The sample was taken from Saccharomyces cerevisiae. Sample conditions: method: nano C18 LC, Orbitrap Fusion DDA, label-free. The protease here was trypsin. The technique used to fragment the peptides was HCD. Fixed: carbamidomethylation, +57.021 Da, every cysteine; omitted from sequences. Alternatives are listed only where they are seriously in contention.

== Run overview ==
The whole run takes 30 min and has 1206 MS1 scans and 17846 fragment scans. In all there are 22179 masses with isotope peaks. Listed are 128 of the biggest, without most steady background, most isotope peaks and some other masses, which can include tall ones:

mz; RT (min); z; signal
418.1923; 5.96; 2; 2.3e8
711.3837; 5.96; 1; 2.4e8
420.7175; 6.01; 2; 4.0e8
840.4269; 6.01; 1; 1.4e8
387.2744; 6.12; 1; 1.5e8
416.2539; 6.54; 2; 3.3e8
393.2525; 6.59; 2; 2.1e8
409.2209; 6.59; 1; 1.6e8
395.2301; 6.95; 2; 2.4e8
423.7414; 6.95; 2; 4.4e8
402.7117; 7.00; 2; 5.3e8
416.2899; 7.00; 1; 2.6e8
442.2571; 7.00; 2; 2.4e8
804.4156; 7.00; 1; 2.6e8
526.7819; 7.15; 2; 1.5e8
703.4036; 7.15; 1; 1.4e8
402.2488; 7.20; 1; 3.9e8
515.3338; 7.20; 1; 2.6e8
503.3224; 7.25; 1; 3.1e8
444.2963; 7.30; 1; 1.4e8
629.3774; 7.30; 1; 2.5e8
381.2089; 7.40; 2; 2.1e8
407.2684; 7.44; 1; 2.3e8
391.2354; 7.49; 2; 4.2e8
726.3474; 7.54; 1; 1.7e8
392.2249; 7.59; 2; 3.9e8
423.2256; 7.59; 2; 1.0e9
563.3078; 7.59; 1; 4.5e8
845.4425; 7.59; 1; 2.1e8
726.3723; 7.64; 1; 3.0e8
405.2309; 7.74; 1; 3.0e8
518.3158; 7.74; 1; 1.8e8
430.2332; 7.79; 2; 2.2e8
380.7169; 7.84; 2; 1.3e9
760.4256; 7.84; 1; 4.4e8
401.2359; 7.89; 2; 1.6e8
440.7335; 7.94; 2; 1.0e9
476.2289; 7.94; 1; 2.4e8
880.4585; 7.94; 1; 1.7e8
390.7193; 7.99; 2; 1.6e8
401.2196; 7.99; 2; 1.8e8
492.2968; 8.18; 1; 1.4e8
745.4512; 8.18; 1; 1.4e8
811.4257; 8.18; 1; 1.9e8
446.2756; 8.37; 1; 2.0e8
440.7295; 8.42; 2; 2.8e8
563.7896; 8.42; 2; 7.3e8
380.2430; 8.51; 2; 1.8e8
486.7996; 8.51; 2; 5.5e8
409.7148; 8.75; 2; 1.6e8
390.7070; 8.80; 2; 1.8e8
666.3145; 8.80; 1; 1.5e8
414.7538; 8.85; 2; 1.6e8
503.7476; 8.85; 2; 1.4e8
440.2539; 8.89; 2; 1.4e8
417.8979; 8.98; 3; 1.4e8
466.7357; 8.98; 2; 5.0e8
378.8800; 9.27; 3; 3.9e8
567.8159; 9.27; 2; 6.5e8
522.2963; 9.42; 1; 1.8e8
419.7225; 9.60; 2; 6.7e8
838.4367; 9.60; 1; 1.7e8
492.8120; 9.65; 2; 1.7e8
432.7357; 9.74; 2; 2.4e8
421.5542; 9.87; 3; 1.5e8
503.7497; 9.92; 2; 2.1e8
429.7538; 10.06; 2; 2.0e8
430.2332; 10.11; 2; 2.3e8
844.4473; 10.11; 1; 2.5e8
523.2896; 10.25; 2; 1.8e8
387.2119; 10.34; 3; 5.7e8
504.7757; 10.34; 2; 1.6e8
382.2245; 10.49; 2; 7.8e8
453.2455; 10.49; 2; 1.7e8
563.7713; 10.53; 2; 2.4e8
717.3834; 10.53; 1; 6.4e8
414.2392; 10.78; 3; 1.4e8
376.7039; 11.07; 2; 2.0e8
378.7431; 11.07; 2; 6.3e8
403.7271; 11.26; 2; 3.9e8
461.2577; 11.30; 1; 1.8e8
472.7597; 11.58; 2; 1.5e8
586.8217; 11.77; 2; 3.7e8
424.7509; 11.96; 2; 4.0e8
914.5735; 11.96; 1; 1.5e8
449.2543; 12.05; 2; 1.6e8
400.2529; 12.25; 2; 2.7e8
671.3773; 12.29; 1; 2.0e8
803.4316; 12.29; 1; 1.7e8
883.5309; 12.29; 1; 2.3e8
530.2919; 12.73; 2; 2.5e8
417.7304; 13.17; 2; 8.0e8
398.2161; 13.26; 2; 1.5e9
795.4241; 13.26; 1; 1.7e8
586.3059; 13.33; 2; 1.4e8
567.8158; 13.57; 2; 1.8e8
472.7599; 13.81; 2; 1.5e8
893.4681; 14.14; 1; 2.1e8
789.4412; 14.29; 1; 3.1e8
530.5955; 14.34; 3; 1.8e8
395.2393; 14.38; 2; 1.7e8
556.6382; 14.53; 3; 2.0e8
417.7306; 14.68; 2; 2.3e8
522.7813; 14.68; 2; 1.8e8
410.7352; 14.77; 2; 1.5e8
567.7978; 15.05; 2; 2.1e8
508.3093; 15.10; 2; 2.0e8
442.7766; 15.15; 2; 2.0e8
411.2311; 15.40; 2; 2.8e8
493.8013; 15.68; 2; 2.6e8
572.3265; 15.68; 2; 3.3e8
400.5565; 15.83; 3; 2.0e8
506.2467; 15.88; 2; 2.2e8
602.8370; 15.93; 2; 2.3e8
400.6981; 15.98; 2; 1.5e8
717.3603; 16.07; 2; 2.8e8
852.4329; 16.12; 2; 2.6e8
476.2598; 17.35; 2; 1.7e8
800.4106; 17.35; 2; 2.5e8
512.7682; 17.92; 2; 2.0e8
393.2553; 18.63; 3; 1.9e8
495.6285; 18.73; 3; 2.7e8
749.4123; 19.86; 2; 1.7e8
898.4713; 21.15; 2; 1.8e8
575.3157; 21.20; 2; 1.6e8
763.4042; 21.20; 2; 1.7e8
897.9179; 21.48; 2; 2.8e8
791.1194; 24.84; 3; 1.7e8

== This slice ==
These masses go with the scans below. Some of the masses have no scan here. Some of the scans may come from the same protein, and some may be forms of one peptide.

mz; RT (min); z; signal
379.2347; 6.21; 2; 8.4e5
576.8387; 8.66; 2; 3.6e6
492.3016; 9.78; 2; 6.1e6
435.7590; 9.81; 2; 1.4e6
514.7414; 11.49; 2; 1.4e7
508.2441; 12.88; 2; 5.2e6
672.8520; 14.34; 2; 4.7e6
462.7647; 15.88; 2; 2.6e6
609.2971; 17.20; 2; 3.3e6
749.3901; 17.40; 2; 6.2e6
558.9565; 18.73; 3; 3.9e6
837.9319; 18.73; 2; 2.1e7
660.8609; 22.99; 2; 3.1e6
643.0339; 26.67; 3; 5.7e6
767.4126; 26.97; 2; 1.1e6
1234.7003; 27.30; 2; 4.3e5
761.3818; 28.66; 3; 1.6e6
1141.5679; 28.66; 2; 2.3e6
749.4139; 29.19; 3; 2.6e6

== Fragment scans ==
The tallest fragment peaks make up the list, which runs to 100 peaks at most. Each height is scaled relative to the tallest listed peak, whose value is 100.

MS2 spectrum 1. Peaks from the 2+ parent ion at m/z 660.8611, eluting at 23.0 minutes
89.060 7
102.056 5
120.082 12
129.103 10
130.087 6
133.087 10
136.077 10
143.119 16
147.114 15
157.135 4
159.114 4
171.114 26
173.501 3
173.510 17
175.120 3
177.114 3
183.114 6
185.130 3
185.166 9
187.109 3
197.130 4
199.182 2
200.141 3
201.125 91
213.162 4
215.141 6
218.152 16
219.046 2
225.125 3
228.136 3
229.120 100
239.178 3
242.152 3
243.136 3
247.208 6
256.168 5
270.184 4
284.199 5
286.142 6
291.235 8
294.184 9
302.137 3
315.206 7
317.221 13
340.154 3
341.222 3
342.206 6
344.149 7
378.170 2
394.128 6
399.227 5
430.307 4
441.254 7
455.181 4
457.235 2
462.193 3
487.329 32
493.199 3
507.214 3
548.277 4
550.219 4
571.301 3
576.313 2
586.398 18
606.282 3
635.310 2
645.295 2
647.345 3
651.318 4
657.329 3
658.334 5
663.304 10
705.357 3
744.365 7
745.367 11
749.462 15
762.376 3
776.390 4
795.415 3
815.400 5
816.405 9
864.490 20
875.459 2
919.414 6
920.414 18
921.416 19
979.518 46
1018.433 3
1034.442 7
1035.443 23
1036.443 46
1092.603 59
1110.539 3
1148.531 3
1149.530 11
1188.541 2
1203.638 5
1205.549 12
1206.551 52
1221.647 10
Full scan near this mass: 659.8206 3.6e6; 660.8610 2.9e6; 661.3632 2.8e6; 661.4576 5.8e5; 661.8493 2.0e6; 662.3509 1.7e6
Annotation: y(1) at 147.114, y(2) at 218.152, y(3) at 317.221, y(4) at 430.307, y(5) at 487.329, y(6) at 586.398, y(7) at 749.462, y(8) at 864.490, y(9) at 979.518, y(10) at 1092.603, y(11) at 1221.647, b(2) at 229.120, b(3) at 342.206, b(4) at 457.235, y(1)-H2O at 129.103, y(1)-NH3 at 130.087, y(2)-H2O at 200.141, y(11)-H2O at 1203.638, a(2) at 201.125, internal GL-CO at 143.119, internal GL at 171.114, internal LV-CO at 185.166, internal LV at 213.162, internal EL-CO at 215.141, internal EL-H2O at 225.125, internal EL at 243.136, internal VGL at 270.184, internal LVA at 284.199, internal GLVA at 341.222, internal LDD at 344.149, internal DYV at 378.170, internal DDY at 394.128, internal DDYV at 493.199, internal LDDY at 507.214, E immonium at 102.056, Y immonium at 136.077
Assignment: VELDDYVGLVAK
Match confidence: 99%
Source protein: Fimbrin (SAC6, P32599)

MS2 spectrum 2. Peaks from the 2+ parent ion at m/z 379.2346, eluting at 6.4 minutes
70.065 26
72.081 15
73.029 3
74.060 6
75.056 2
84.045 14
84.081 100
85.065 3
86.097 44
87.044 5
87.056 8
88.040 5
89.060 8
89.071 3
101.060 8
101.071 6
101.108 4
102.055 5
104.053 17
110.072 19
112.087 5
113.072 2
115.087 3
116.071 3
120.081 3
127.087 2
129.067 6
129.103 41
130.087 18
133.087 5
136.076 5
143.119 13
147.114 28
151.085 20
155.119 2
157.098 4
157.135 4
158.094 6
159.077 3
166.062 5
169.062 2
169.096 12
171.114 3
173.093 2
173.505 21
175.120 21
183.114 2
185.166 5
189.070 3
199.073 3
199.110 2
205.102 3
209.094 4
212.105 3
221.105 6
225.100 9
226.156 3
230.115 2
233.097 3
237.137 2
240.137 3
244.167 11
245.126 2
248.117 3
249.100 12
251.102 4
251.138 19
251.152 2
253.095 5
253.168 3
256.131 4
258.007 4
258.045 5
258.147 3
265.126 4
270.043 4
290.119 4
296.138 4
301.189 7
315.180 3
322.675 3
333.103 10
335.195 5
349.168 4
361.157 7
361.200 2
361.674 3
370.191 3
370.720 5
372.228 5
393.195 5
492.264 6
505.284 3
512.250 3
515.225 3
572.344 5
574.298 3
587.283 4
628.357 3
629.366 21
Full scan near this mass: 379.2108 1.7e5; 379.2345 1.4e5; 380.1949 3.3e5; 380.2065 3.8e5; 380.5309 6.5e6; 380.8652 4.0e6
Annotation: y(1) at 147.114, y(2) at 244.167, y(3) at 301.189, y(4) at 372.228, y(6) at 572.344, y(7) at 629.366, y(1)-H2O at 129.103, y(1)-NH3 at 130.087, y(2)-H2O at 226.156, b(2)-NH3 at 169.096, b(3)-NH3 at 256.131, a(1) at 101.108, parent-NH3(2+) at 370.720, internal GSI-H2O at 240.137, internal GSI at 258.147, P immonium at 70.065, K-NH3 immonium at 84.081, L/I immonium at 86.097
Assignment: KGSIAGPK
Match confidence: 99%
Source protein: C-22 sterol desaturase ERG5 (ERG5, P54781)

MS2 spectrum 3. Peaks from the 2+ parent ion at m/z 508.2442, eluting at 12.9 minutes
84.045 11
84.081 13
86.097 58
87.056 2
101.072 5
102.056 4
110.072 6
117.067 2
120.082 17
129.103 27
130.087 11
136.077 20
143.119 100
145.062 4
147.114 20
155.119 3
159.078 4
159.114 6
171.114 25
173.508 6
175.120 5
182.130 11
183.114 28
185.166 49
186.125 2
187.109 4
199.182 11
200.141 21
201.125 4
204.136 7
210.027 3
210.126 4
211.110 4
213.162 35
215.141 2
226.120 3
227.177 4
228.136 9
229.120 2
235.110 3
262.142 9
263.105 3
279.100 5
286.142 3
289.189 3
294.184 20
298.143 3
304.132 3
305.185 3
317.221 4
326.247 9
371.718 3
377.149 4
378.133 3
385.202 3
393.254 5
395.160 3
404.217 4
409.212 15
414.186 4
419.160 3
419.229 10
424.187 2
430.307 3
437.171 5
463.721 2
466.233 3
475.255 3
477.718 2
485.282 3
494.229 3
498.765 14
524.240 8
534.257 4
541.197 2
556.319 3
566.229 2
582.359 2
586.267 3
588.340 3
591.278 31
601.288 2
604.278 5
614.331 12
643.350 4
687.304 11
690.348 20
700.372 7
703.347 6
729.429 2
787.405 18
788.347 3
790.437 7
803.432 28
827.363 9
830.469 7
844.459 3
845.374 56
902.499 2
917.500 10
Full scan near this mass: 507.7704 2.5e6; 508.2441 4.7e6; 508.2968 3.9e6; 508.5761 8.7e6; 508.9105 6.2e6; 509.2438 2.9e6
Annotation: y(1) at 147.114, y(2) at 262.142, y(3) at 409.212, y(4) at 524.240, y(5) at 687.304, y(6) at 788.347, y(7) at 845.374, b(2) at 171.114, b(3) at 228.136, y(1)-H2O at 129.103, y(1)-NH3 at 130.087, y(7)-H2O at 827.363, y(7)-H2O(2+) at 414.186, y(8)-H2O(2+) at 463.721, b(3)-H2O at 210.126, a(2) at 143.119, a(3) at 200.141, internal DFD at 378.133, internal GTYD at 437.171, internal YDFD at 541.197, K-NH3 immonium at 84.081, F immonium at 120.082, Y immonium at 136.077
Assignment: AVGTYDFDK
Match confidence: 99%
Source protein: Dihydroxyacetone kinase 1 (DAK1, P54838)

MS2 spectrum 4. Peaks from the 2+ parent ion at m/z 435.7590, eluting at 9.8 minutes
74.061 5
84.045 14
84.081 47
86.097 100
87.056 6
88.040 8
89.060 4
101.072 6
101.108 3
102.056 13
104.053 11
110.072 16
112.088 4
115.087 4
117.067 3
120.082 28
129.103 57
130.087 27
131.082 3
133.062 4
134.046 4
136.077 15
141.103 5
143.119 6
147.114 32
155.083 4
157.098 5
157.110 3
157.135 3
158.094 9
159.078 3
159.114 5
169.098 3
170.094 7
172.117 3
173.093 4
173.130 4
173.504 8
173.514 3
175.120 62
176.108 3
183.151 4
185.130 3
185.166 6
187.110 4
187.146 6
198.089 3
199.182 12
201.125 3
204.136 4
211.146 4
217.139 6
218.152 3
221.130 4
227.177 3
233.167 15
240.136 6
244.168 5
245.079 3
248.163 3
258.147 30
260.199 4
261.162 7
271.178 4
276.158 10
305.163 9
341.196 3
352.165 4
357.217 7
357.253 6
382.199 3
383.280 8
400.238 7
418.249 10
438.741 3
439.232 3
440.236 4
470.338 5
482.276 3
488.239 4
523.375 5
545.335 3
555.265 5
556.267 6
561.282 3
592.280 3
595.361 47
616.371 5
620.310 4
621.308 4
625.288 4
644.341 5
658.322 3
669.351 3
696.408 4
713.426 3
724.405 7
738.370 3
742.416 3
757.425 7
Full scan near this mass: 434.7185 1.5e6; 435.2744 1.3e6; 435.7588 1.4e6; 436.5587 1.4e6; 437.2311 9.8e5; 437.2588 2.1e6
Annotation: y(1) at 147.114, y(2) at 276.158, y(4) at 488.239, y(5) at 644.341, y(6) at 757.425, b(2) at 227.177, b(3) at 383.280, b(5) at 595.361, b(6) at 724.405, y(1)-H2O at 129.103, y(1)-NH3 at 130.087, y(2)-H2O at 258.147, a(2) at 199.182, a(6) at 696.408, internal LRPD at 482.276, E-H2O immonium at 84.045, K-NH3 immonium at 84.081, L/I immonium at 86.097, D immonium at 88.040, K immonium at 101.108, E immonium at 102.056, R-NH3 immonium at 112.088
Assignment: LLRPDEK
Match confidence: 95%
Source protein: ATP-dependent 6-phosphofructokinase subunit beta (PFK2, P16862)

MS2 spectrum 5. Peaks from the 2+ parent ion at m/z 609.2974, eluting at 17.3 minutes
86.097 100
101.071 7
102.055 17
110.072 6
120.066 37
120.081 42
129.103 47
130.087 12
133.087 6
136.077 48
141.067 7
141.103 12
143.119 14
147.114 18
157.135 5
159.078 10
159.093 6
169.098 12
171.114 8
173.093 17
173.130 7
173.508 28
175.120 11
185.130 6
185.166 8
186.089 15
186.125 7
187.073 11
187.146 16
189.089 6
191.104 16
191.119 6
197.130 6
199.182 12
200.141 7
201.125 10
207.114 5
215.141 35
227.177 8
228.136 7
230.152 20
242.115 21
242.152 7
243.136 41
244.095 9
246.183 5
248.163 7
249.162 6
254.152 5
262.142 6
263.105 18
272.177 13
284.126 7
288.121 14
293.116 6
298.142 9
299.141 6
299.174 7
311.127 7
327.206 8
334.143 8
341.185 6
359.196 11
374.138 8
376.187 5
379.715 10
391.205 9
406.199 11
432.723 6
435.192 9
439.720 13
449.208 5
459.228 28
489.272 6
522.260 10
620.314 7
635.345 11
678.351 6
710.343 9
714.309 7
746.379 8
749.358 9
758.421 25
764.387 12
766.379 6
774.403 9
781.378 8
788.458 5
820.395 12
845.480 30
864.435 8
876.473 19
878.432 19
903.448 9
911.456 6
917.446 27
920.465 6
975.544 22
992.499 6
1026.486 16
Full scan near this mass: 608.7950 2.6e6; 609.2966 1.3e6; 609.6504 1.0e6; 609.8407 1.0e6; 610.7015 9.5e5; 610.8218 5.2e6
Annotation: y(1) at 147.114, y(2) at 262.142, y(3) at 376.187, y(4) at 489.272, y(5) at 620.314, y(6) at 749.358, y(7) at 820.395, y(8) at 917.446, y(8)(2+) at 459.228, b(2) at 187.073, y(1)-H2O at 129.103, y(1)-NH3 at 130.087, a(2) at 159.078, L/I immonium at 86.097, E immonium at 102.055
Assignment: ADLPAEMLNDK via the M+1 peak
Match confidence: 90%
Source protein: Hypoxanthine-guanine phosphoribosyltransferase (HPT1, Q04178)

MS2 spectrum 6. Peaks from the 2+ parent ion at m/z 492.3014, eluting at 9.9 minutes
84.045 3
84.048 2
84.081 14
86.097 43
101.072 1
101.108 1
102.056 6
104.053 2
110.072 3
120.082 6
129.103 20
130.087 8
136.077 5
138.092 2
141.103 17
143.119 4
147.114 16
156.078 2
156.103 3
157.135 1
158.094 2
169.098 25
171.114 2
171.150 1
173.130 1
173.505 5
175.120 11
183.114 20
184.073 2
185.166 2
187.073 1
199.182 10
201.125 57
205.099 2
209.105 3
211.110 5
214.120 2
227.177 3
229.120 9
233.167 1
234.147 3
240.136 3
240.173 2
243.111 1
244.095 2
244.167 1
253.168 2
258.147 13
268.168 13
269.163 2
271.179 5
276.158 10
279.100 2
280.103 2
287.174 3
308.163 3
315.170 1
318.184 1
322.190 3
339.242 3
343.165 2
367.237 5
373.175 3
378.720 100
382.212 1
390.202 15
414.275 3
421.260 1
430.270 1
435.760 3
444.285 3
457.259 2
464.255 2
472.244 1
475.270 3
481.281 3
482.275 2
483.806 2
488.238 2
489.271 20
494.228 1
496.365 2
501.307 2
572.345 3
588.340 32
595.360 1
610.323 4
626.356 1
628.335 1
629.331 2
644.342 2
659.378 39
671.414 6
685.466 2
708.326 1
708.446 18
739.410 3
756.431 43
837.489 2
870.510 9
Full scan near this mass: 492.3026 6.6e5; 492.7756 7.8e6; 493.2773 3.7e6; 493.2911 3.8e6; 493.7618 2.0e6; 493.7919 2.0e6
Relative to scan 4, this peptide measures about 113.08 Da heavier. The peaks in common include scan 4's b(2), y(1), y(2), y(4) and y(5). Shifted by that mass: that scan's b(3) to 496.365 (b(4) here), b(5) to 708.446 (b(6) here), b(6) to 837.489 (b(7) here), y(6) to 870.510 (y(7) here).
Annotation: y(1) at 147.114, y(2) at 276.158, y(4) at 488.238, y(5) at 644.342, y(7) at 870.510, y(7)(2+) at 435.760, b(2) at 227.177, b(4) at 496.365, b(6) at 708.446, b(7) at 837.489, y(1)-H2O at 129.103, y(1)-NH3 at 130.087, y(2)-H2O at 258.147, y(3)-H2O at 373.175, y(6)-H2O at 739.410, b(4)-NH3(2+) at 240.173, a(2) at 199.182, E-H2O immonium at 84.045, K-NH3 immonium at 84.081, L/I immonium at 86.097, K immonium at 101.108, E immonium at 102.056
Assignment: ILLRPDEK
Match confidence: 99%
Source protein: ATP-dependent 6-phosphofructokinase subunit beta (PFK2, P16862)
Another precursor seems to contribute: EVPAVVNEK, 2+, precursor 492.78. Ions: b(2) at 229.120, y(3) at 390.202, y(4) at 489.271, y(5) at 588.340, y(6) at 659.378, y(7) at 756.431

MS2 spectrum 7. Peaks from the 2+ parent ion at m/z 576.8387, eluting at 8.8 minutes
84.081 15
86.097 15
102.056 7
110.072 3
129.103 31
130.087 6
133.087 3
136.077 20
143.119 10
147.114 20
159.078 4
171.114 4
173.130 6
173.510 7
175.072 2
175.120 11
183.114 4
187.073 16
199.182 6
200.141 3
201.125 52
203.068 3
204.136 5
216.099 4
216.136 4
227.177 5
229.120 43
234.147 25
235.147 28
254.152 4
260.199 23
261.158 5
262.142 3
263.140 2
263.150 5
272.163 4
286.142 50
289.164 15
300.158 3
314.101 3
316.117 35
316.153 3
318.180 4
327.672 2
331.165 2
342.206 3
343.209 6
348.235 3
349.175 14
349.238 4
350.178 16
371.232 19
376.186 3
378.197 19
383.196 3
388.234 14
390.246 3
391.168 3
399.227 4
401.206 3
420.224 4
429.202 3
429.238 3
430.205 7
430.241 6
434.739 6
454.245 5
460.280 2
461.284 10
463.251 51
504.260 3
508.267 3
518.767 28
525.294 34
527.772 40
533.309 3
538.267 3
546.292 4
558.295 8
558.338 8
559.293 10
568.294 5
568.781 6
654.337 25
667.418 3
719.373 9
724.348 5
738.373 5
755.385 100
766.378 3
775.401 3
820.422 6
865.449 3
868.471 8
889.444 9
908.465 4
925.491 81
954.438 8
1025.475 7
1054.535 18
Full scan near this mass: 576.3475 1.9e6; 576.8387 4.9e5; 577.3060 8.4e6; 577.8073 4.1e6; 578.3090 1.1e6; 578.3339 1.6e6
Annotation: none
Assignment: unidentified

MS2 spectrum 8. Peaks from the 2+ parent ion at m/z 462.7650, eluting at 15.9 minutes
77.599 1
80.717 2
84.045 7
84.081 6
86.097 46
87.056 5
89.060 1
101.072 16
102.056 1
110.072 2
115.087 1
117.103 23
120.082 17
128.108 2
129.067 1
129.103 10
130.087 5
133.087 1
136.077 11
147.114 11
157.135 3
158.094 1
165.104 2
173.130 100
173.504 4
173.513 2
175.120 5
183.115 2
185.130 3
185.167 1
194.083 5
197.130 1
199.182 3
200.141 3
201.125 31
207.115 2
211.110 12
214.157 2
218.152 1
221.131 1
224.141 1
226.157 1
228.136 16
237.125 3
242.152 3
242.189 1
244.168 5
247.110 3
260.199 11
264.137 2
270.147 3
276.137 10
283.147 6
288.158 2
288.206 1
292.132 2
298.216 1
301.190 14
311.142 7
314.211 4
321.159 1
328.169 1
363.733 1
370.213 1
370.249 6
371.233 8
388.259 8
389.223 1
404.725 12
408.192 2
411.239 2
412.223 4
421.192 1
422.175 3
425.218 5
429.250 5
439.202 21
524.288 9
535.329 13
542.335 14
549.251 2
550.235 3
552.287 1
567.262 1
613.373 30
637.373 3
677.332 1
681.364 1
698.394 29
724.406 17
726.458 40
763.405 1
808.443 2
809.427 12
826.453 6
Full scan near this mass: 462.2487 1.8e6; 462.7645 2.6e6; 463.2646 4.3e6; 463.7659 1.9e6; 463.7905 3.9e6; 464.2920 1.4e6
Annotation: y(1) at 175.120, y(3) at 425.218, y(4) at 524.288, y(5) at 637.373, y(6) at 724.406, b(2) at 201.125, b(3) at 288.158, y(1)-NH3 at 158.094, y(2)-NH3 at 321.159, y(3)-NH3 at 408.192, b(2)-H2O at 183.115, b(3)-H2O at 270.147, a(2) at 173.130, internal LSL at 314.211, L/I immonium at 86.097, Y immonium at 136.077
Assignment: SLSLVSYR
Match confidence: 99%
Source protein: Mannan polymerase complexes subunit MNN9 (MNN9, P39107)
Another precursor seems to contribute: VQYFQIK, 2+, precursor 463.26. Ions: y(1) at 147.114, b(2) at 228.136, y(2) at 260.199, y(3) at 388.259, y(4) at 535.329, y(5) at 698.394, y(6) at 826.453

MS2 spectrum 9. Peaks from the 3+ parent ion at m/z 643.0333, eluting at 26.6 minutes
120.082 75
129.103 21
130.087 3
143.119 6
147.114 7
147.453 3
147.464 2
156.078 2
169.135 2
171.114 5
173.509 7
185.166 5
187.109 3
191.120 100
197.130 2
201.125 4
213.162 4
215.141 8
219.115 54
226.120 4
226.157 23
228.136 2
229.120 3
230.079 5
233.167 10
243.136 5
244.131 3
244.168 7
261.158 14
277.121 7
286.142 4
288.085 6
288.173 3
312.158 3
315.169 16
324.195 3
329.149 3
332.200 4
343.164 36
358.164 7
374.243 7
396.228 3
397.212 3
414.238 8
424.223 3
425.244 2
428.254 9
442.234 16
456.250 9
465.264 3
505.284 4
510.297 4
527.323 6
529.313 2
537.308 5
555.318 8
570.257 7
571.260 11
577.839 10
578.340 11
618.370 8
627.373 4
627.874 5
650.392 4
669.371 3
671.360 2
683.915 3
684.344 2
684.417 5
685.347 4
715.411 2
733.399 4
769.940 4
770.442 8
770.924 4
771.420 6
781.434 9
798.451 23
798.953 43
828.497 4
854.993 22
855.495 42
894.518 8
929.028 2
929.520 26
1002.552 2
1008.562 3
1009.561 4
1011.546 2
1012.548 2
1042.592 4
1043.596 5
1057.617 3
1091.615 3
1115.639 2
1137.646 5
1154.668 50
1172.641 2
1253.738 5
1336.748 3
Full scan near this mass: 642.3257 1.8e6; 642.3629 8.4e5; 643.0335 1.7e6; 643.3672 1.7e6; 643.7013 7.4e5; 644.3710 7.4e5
Annotation: y(1) at 147.114, y(2) at 261.158, y(3) at 374.243, y(4) at 505.284, y(5) at 618.370, y(6) at 733.399, y(8) at 929.520, y(8)(2+) at 465.264, y(9) at 1057.617, y(9)(2+) at 529.313, y(10) at 1154.668, y(10)(2+) at 577.839, y(11) at 1253.738, y(11)(2+) at 627.373, y(12)(2+) at 683.915, y(14)(2+) at 769.940, y(15)(2+) at 798.451, y(16)(2+) at 854.993, b(2) at 219.115, b(3) at 332.200, y(1)-H2O at 129.103, y(1)-NH3 at 130.087, y(2)-NH3 at 244.131, y(10)-NH3 at 1137.646, a(2) at 191.120, internal LG-CO at 143.119, internal VP-CO at 169.135, internal LG at 171.114, internal IV-CO at 185.166, internal VP at 197.130, internal DI-CO at 201.125, internal IV at 213.162, internal PK at 226.157, internal LN at 228.136, internal DI at 229.120, internal GGD at 230.079, internal GDI at 286.142, internal PVD at 312.158, internal LGGD at 343.164, internal DIVP at 425.244, internal PKPVD at 537.308, internal PKPVDL at 650.392, internal PVDLML at 669.371, F immonium at 120.082, y(10)(2+) isotope at 578.340, y(11)(2+) isotope at 627.874, y(12)(2+) isotope at 684.417, y(15)(2+) isotope at 798.953, y(16)(2+) isotope at 855.495
Assignment: AFLGGDIVPKPVDLMLNK
Match confidence: 99%
Source protein: Carbamoyl phosphate synthase arginine-specific large chain (CPA2, P03965)

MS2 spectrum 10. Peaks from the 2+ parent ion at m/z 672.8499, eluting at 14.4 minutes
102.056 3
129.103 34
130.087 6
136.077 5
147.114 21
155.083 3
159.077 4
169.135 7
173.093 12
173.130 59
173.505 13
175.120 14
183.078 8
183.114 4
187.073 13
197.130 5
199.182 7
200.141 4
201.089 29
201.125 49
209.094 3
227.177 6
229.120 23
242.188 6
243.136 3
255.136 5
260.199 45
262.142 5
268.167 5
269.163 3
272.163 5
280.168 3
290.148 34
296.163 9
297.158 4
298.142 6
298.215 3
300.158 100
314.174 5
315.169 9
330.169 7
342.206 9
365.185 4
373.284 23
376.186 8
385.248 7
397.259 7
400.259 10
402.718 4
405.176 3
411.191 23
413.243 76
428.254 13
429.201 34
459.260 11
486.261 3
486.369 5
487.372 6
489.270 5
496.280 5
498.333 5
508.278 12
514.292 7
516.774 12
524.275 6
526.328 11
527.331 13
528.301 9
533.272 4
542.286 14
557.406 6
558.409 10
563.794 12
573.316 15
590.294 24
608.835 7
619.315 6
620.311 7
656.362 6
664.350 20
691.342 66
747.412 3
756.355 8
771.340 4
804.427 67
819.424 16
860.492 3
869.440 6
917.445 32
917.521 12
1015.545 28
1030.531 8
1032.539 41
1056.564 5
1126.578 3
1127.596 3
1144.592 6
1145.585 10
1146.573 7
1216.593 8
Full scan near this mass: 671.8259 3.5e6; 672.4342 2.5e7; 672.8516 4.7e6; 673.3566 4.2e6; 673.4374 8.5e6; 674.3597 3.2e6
Annotation: y(1) at 147.114, y(2) at 262.142, y(3) at 376.186, y(4) at 489.270, y(5) at 620.311, y(8) at 917.445, y(9) at 1030.531, y(11) at 1216.593, b(2) at 200.141, b(3) at 315.169, b(4) at 428.254, b(10)(2+) at 542.286, y(1)-H2O at 129.103, y(1)-NH3 at 130.087, b(2)-NH3 at 183.114, b(3)-H2O at 297.158, b(3)-NH3 at 298.142, b(5)-NH3 at 508.278, a(4) at 400.259, E immonium at 102.056
Assignment: KADLPAEMLNDK
Match confidence: 90%
Source protein: Hypoxanthine-guanine phosphoribosyltransferase (HPT1, Q04178)

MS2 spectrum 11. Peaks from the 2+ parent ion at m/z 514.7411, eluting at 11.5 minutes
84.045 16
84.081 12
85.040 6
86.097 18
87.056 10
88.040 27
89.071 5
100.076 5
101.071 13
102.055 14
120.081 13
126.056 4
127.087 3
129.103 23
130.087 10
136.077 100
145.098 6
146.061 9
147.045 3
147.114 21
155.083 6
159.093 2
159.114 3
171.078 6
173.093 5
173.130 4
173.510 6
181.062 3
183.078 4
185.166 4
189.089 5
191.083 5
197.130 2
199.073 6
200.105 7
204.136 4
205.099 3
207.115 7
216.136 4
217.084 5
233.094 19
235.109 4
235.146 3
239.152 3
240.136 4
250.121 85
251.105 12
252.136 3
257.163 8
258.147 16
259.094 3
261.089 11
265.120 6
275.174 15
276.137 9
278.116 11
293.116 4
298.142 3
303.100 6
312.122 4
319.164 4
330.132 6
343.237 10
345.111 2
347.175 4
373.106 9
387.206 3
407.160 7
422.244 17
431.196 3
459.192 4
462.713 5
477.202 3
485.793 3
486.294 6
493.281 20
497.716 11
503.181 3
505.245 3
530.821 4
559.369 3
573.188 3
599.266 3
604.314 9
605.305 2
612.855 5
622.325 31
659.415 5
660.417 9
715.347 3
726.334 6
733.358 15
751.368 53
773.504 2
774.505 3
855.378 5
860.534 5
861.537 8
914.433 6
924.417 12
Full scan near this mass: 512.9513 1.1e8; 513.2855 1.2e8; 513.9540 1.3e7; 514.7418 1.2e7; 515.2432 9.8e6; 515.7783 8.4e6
Annotation: y(1) at 147.114, y(2) at 275.174, y(3) at 422.244, y(4) at 493.281, y(5) at 622.325, y(6) at 751.368, y(7) at 914.433, b(2) at 278.116, b(3) at 407.160, y(1)-H2O at 129.103, y(1)-NH3 at 130.087, y(2)-H2O at 257.163, y(2)-NH3 at 258.147, y(5)-H2O at 604.314, y(6)-H2O at 733.358, b(2)-NH3 at 261.089, a(1) at 87.056, a(2) at 250.121, internal EE at 259.094, internal YE-CO at 265.120, internal FQ at 276.137, internal YE at 293.116, internal EEA-H2O at 312.122, internal EEA at 330.132, internal AFQ at 347.175, internal EEAF at 477.202, E-H2O immonium at 84.045, K-NH3 immonium at 84.081, Q immonium at 101.071, E immonium at 102.055, F immonium at 120.081, Y immonium at 136.077
Assignment: NYEEAFQK
Match confidence: 99%
Source protein: Carbamoyl phosphate synthase arginine-specific large chain (CPA2, P03965)

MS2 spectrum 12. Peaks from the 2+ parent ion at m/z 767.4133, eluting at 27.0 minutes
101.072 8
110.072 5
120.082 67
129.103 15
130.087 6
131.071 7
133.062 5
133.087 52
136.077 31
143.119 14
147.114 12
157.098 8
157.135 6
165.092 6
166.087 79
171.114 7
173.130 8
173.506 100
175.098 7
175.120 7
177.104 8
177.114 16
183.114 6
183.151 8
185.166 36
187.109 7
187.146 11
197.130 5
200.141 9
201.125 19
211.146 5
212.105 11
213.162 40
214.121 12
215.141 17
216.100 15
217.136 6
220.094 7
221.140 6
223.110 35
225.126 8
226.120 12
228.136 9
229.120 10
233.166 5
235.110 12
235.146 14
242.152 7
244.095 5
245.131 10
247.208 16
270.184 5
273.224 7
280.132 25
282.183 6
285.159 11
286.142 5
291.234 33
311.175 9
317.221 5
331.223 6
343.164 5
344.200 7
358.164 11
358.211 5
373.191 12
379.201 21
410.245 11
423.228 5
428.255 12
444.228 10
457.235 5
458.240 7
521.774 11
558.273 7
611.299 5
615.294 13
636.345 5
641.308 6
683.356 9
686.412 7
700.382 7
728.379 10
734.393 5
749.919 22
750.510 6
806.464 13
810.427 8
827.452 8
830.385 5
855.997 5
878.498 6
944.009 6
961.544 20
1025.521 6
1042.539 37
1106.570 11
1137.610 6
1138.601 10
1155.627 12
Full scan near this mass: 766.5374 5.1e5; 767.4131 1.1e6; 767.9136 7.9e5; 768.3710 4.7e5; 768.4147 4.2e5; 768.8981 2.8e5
Annotation: y(1) at 166.087, y(2) at 223.110, y(3) at 280.132, y(4) at 379.201, y(8) at 734.393, y(11) at 1106.570, b(2) at 213.162, b(4) at 428.255, b(10) at 1042.539, b(11) at 1155.627, b(3)-H2O at 282.183, b(4)-H2O at 410.245, b(6)-NH3 at 636.345, b(10)-NH3 at 1025.521, b(11)-H2O at 1137.610, b(11)-NH3 at 1138.601, a(2) at 185.166, internal VGG at 214.121, internal GLV at 270.184, internal NGL at 285.159, internal PQF at 373.191, internal PQFA at 444.228, internal PQFAN at 558.273, internal PQFANG at 615.294, Q immonium at 101.072, F immonium at 120.082
Assignment: LVSQPQFANGLVGGF
Match confidence: 99%
Source protein: Mitochondrial phosphate carrier protein (MIR1, P23641)

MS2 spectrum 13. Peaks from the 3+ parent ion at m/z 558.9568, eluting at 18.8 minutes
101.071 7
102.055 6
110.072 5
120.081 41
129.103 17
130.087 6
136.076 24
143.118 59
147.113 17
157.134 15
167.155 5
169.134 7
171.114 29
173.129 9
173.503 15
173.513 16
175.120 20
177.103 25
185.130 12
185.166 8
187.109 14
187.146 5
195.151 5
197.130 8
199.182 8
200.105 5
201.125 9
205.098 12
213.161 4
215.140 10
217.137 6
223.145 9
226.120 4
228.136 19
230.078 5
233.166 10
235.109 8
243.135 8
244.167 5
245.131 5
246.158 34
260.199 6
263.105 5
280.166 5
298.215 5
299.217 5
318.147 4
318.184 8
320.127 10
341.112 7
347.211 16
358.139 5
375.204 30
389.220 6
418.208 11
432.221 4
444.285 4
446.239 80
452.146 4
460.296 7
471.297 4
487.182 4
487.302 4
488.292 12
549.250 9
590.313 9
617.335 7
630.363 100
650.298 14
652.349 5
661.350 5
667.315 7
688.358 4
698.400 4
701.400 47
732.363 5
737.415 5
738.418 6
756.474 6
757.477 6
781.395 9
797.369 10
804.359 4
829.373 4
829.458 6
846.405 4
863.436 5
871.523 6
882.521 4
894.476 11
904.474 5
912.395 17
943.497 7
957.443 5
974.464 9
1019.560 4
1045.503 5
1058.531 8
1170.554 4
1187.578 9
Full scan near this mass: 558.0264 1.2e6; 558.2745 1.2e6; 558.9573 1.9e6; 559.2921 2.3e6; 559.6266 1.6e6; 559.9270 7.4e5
Annotation: y(1) at 175.120, y(2) at 246.158, y(4) at 446.239, y(5)(2+) at 280.166, y(6) at 630.363, y(7) at 701.400, y(8) at 829.458, y(9) at 943.497, y(10) at 1058.531, y(11) at 1187.578, b(2) at 171.114, b(3) at 228.136, b(4) at 375.204, b(5) at 488.292, b(6) at 617.335, b(7) at 732.363, b(8) at 846.405, b(9) at 974.464, b(10) at 1045.503, y(11)-NH3 at 1170.554, b(8)-NH3 at 829.373, b(9)-NH3 at 957.443, a(2) at 143.118, a(4) at 347.211, a(5) at 460.296, internal AI-CO at 157.134, internal GF-CO at 177.103, internal AI at 185.130, internal QA at 200.105, internal GF at 205.098, internal IE-CO at 215.140, internal DN at 230.078, internal IE at 243.135, internal GFI at 318.184, internal DNQ at 358.139, internal EDNQ at 487.182, Q immonium at 101.071, E immonium at 102.055, F immonium at 120.081
Assignment: AVGFIEDNQAAIAEAR
Match confidence: 99%
Source protein: a variant or close relative of ATP-dependent 6-phosphofructokinase subunit beta (PFK2, P16862)

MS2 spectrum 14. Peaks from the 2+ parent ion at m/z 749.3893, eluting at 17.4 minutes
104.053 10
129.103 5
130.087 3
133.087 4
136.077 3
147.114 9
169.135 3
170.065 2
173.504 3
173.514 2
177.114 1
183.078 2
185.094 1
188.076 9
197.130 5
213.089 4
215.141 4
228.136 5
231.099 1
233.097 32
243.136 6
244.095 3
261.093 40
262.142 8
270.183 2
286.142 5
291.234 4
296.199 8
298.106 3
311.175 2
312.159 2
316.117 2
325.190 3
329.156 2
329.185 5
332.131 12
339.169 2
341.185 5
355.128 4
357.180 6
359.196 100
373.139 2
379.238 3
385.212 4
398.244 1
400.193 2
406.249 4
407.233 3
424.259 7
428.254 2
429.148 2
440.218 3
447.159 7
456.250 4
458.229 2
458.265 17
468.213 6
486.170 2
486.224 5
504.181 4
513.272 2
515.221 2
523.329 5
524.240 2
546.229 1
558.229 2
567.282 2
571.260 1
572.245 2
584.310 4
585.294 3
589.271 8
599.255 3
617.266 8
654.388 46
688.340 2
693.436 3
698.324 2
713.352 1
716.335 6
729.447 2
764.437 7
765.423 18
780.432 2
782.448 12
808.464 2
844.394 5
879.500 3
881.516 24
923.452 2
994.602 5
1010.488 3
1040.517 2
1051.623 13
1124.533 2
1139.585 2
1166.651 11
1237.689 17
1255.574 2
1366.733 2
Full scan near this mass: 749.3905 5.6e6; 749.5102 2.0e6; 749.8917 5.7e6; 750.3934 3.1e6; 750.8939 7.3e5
Annotation: y(1) at 147.114, y(2) at 262.142, y(3) at 359.196, y(4) at 458.265, y(6) at 654.388, y(7) at 782.448, y(8) at 881.516, y(9) at 994.602, y(10) at 1051.623, y(11) at 1166.651, y(12) at 1237.689, y(13) at 1366.733, b(2) at 261.093, b(3) at 332.131, b(4) at 447.159, b(5) at 504.181, b(6) at 617.266, b(7) at 716.335, b(8) at 844.394, b(10) at 1040.517, b(11) at 1139.585, y(1)-H2O at 129.103, y(1)-NH3 at 130.087, y(3)-H2O at 341.185, y(7)-H2O at 764.437, y(7)-NH3 at 765.423, b(4)-H2O at 429.148, b(5)-H2O at 486.170, b(6)-H2O at 599.255, b(7)-H2O at 698.324, a(2) at 233.097, a(6) at 589.271, a(7) at 688.340, internal PV-CO at 169.135, internal PD-CO at 185.094, internal PV at 197.130, internal PD at 213.089, internal VQ at 228.136, internal ADG at 244.095, internal GLV at 270.183, internal DGL at 286.142, internal PVV at 296.199, internal EAD-H2O at 298.106, internal VPD at 312.159, internal EAD at 316.117, internal VQP at 325.190, internal ADGL at 357.180, internal EADG at 373.139, internal DGLV at 385.212, internal GLVQ at 398.244, internal VQPV at 424.259, M immonium at 104.053
Assignment: MEADGLVQPVVPDK
Match confidence: 99%
Source protein: ABC transporter ATP-binding protein ARB1 (ARB1, P40024)

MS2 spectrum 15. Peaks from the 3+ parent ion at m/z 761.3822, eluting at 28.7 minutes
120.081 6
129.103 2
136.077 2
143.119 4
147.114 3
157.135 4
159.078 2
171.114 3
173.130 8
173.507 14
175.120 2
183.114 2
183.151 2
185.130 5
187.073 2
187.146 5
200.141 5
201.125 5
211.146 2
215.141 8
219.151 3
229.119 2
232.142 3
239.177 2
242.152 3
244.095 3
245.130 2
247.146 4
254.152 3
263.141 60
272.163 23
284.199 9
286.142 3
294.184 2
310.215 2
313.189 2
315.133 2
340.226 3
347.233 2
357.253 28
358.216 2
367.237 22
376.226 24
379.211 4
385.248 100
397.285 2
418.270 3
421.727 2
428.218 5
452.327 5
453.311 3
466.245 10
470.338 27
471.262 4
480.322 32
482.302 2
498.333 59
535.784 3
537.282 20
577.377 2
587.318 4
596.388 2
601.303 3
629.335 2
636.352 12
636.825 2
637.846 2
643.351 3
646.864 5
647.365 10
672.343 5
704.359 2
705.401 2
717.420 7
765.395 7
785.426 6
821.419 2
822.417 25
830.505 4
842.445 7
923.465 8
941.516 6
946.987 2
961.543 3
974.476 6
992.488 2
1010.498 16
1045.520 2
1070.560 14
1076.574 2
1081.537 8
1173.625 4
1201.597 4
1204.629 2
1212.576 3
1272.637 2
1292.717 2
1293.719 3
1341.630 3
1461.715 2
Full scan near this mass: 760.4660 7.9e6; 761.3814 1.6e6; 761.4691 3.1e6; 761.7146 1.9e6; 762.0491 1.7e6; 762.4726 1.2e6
Annotation: y(1) at 175.120, y(2) at 232.142, y(3) at 379.211, y(4) at 466.245, y(5) at 537.282, y(6) at 636.352, y(7) at 765.395, y(8) at 822.417, y(9) at 923.465, y(10) at 1010.498, y(11) at 1081.537, y(12) at 1212.576, y(13) at 1341.630, b(2) at 185.130, b(3) at 242.152, b(4) at 313.189, b(5) at 428.218, b(7) at 672.343, b(8) at 785.426, b(9) at 842.445, b(10) at 941.516, b(11) at 1070.560, b(12) at 1201.597, b(13) at 1272.637, y(10)-H2O at 992.488, a(2) at 157.135, internal GAD at 244.095, internal GVE at 286.142, internal AGAD at 315.133, internal PFL at 358.216, internal PFLGVE at 643.351, F immonium at 120.081
Assignment: LAGADPFLGVEMASTGEVASFGR
Match confidence: 99%
Source protein: Carbamoyl phosphate synthase arginine-specific large chain (CPA2, P03965)

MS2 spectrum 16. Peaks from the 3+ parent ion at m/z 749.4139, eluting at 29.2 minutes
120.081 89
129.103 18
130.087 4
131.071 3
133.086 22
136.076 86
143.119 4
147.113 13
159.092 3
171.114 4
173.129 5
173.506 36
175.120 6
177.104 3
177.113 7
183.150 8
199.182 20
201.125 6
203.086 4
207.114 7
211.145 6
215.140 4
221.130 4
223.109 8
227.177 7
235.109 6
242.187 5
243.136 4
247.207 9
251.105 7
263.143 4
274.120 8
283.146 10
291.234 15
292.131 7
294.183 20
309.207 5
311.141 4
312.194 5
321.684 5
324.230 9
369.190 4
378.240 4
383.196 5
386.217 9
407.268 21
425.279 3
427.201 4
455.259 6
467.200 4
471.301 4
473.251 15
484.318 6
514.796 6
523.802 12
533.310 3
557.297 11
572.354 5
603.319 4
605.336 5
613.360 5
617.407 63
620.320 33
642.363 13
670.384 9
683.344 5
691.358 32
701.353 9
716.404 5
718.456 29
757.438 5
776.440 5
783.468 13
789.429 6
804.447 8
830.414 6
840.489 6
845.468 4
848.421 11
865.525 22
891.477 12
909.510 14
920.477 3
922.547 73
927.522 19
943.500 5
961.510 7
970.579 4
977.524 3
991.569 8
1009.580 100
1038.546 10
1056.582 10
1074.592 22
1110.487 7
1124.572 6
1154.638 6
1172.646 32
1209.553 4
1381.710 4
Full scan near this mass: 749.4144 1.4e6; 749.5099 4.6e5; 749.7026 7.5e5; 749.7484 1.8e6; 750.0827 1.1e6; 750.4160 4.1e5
Annotation: y(1) at 147.113, y(2) at 294.183, y(3) at 407.268, y(5) at 617.407, y(5)(2+) at 309.207, y(6) at 718.456, y(7) at 865.525, y(8) at 922.547, y(9) at 1009.580, y(10) at 1172.646, b(2) at 227.177, b(4) at 484.318, b(5) at 613.360, b(6) at 670.384, b(7) at 783.468, b(8) at 840.489, b(9) at 927.522, b(10) at 1074.592, b(13) at 1381.710, b(13)(2+) at 691.358, y(1)-H2O at 129.103, y(1)-NH3 at 130.087, y(9)-H2O at 991.569, y(10)-H2O at 1154.638, b(9)-H2O at 909.510, b(9)-H2O(2+) at 455.259, b(10)-H2O at 1056.582, a(2) at 199.182, internal GI-CO at 143.119, internal GI at 171.114, internal PI-CO at 183.150, internal SF-CO at 207.114, internal PI at 211.145, internal YS-CO at 223.109, internal SF at 235.109, internal LK at 242.187, internal YS at 251.105, internal GSF-H2O at 274.120, internal FY-CO at 283.146, internal GSF at 292.131, internal FY at 311.141, internal TPI at 312.194, internal PIL at 324.230, internal TPIL at 425.279, internal PILF at 471.301, F immonium at 120.081, Y immonium at 136.076
Assignment: ILKEEGIGSFYSGFTPILFK
Match confidence: 99%
Source protein: Mitochondrial phosphate carrier protein (MIR1, P23641)

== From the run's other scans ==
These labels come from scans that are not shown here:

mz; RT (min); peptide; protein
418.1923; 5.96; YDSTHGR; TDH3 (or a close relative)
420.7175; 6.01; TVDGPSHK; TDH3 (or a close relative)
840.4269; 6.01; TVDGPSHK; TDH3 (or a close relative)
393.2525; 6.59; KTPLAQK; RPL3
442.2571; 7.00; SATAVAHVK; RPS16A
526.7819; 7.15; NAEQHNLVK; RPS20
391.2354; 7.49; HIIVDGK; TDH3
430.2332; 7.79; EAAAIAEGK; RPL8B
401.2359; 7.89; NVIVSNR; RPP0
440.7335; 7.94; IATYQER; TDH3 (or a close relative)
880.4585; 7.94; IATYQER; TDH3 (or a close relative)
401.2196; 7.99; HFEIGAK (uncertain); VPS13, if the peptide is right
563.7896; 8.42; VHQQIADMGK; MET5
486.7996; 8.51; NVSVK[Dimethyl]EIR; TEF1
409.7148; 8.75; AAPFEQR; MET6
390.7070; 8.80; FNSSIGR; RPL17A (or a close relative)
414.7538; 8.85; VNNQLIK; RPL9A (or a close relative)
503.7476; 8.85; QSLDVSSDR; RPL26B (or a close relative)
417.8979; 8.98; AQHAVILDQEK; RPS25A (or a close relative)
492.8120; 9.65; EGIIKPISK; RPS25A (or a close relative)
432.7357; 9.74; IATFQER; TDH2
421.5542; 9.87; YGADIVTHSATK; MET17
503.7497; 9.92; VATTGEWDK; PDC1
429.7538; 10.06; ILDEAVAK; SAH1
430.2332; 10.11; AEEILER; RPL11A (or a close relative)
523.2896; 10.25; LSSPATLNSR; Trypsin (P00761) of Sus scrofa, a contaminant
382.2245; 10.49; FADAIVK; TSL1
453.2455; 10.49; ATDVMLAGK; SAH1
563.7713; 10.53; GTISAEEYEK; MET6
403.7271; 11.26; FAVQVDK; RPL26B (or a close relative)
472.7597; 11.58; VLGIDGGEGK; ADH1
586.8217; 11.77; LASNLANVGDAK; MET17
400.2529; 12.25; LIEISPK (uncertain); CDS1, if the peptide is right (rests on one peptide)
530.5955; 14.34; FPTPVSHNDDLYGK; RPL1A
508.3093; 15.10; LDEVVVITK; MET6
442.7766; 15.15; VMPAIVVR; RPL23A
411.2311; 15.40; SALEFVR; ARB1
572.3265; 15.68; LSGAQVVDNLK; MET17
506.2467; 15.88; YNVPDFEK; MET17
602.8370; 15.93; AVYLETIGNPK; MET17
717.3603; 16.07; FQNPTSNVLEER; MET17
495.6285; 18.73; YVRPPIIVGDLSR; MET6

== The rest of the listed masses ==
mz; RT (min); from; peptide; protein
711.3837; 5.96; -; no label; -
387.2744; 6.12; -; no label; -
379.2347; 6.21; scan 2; KGSIAGPK; ERG5
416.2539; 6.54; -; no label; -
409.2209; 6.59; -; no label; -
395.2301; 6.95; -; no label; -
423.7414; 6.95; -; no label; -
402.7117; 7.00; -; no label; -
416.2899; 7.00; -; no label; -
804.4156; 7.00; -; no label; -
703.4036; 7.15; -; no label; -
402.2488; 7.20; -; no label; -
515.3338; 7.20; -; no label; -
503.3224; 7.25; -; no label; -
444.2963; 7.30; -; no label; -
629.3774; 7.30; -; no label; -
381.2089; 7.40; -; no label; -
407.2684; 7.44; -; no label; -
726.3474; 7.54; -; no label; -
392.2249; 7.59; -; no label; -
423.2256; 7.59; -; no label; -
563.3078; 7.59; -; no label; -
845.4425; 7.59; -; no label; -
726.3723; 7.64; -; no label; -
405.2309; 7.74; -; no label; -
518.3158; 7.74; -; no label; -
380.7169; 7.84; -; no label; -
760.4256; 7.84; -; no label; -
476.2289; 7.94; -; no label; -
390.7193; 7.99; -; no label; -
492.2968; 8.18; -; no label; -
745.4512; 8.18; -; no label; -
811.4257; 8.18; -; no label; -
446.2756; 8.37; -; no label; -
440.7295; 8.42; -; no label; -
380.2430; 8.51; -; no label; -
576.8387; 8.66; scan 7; no label; -
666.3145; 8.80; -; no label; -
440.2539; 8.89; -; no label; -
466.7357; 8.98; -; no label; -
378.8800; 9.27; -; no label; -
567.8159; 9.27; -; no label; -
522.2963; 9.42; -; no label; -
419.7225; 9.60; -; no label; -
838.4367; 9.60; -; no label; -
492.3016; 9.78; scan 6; ILLRPDEK; PFK2
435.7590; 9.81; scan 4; LLRPDEK; PFK2
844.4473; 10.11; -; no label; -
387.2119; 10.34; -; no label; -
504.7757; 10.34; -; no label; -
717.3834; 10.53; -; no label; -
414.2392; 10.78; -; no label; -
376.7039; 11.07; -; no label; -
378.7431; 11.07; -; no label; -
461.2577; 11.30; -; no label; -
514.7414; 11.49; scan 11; NYEEAFQK; CPA2
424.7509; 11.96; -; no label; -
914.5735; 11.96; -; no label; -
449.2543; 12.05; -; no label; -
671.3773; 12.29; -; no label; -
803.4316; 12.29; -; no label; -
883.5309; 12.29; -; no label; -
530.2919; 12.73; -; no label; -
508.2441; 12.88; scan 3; AVGTYDFDK; DAK1
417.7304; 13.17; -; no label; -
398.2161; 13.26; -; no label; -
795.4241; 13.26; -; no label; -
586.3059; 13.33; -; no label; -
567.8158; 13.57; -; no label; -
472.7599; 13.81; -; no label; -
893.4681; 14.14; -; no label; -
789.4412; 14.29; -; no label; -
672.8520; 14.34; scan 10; KADLPAEMLNDK; HPT1
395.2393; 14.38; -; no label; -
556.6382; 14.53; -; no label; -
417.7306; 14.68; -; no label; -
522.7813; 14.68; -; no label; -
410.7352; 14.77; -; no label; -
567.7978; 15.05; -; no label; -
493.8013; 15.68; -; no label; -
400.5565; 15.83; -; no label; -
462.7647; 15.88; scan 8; SLSLVSYR; MNN9
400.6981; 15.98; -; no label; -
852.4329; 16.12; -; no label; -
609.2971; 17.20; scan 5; ADLPAEMLNDK via the M+1 peak; HPT1
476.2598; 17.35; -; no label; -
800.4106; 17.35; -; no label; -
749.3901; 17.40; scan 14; MEADGLVQPVVPDK; ARB1
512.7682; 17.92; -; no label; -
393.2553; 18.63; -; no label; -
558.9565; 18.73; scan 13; AVGFIEDNQAAIAEAR; a variant or close relative of PFK2
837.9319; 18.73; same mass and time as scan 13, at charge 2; AVGFIEDNQAAIAEAR; a variant or close relative of PFK2
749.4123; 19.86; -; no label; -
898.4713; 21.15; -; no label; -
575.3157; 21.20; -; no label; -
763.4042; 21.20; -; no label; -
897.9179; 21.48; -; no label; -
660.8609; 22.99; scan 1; VELDDYVGLVAK; SAC6
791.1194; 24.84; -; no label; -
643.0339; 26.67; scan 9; AFLGGDIVPKPVDLMLNK; CPA2
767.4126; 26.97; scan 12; LVSQPQFANGLVGGF; MIR1
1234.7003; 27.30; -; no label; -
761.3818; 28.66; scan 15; LAGADPFLGVEMASTGEVASFGR; CPA2
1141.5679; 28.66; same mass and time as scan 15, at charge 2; LAGADPFLGVEMASTGEVASFGR; CPA2
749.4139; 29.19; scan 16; ILKEEGIGSFYSGFTPILFK; MIR1

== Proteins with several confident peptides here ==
- Scans 4, 6 and 13: 3 peptides of ATP-dependent 6-phosphofructokinase subunit beta (PFK2, P16862) or of its close relatives.
- Scans 5 and 10: 2 peptides of Hypoxanthine-guanine phosphoribosyltransferase (HPT1, Q04178). These scans cover residues 164-175 of its 221 residues.
- Scans 9, 11 and 15: 3 peptides of Carbamoyl phosphate synthase arginine-specific large chain (CPA2, P03965). These scans cover residues 407-414, 888-905 and 922-944 of its 1118 residues.
- Scans 12 and 16: 2 peptides of Mitochondrial phosphate carrier protein (MIR1, P23641). These scans cover residues 143-157 and 160-179 of its 311 residues.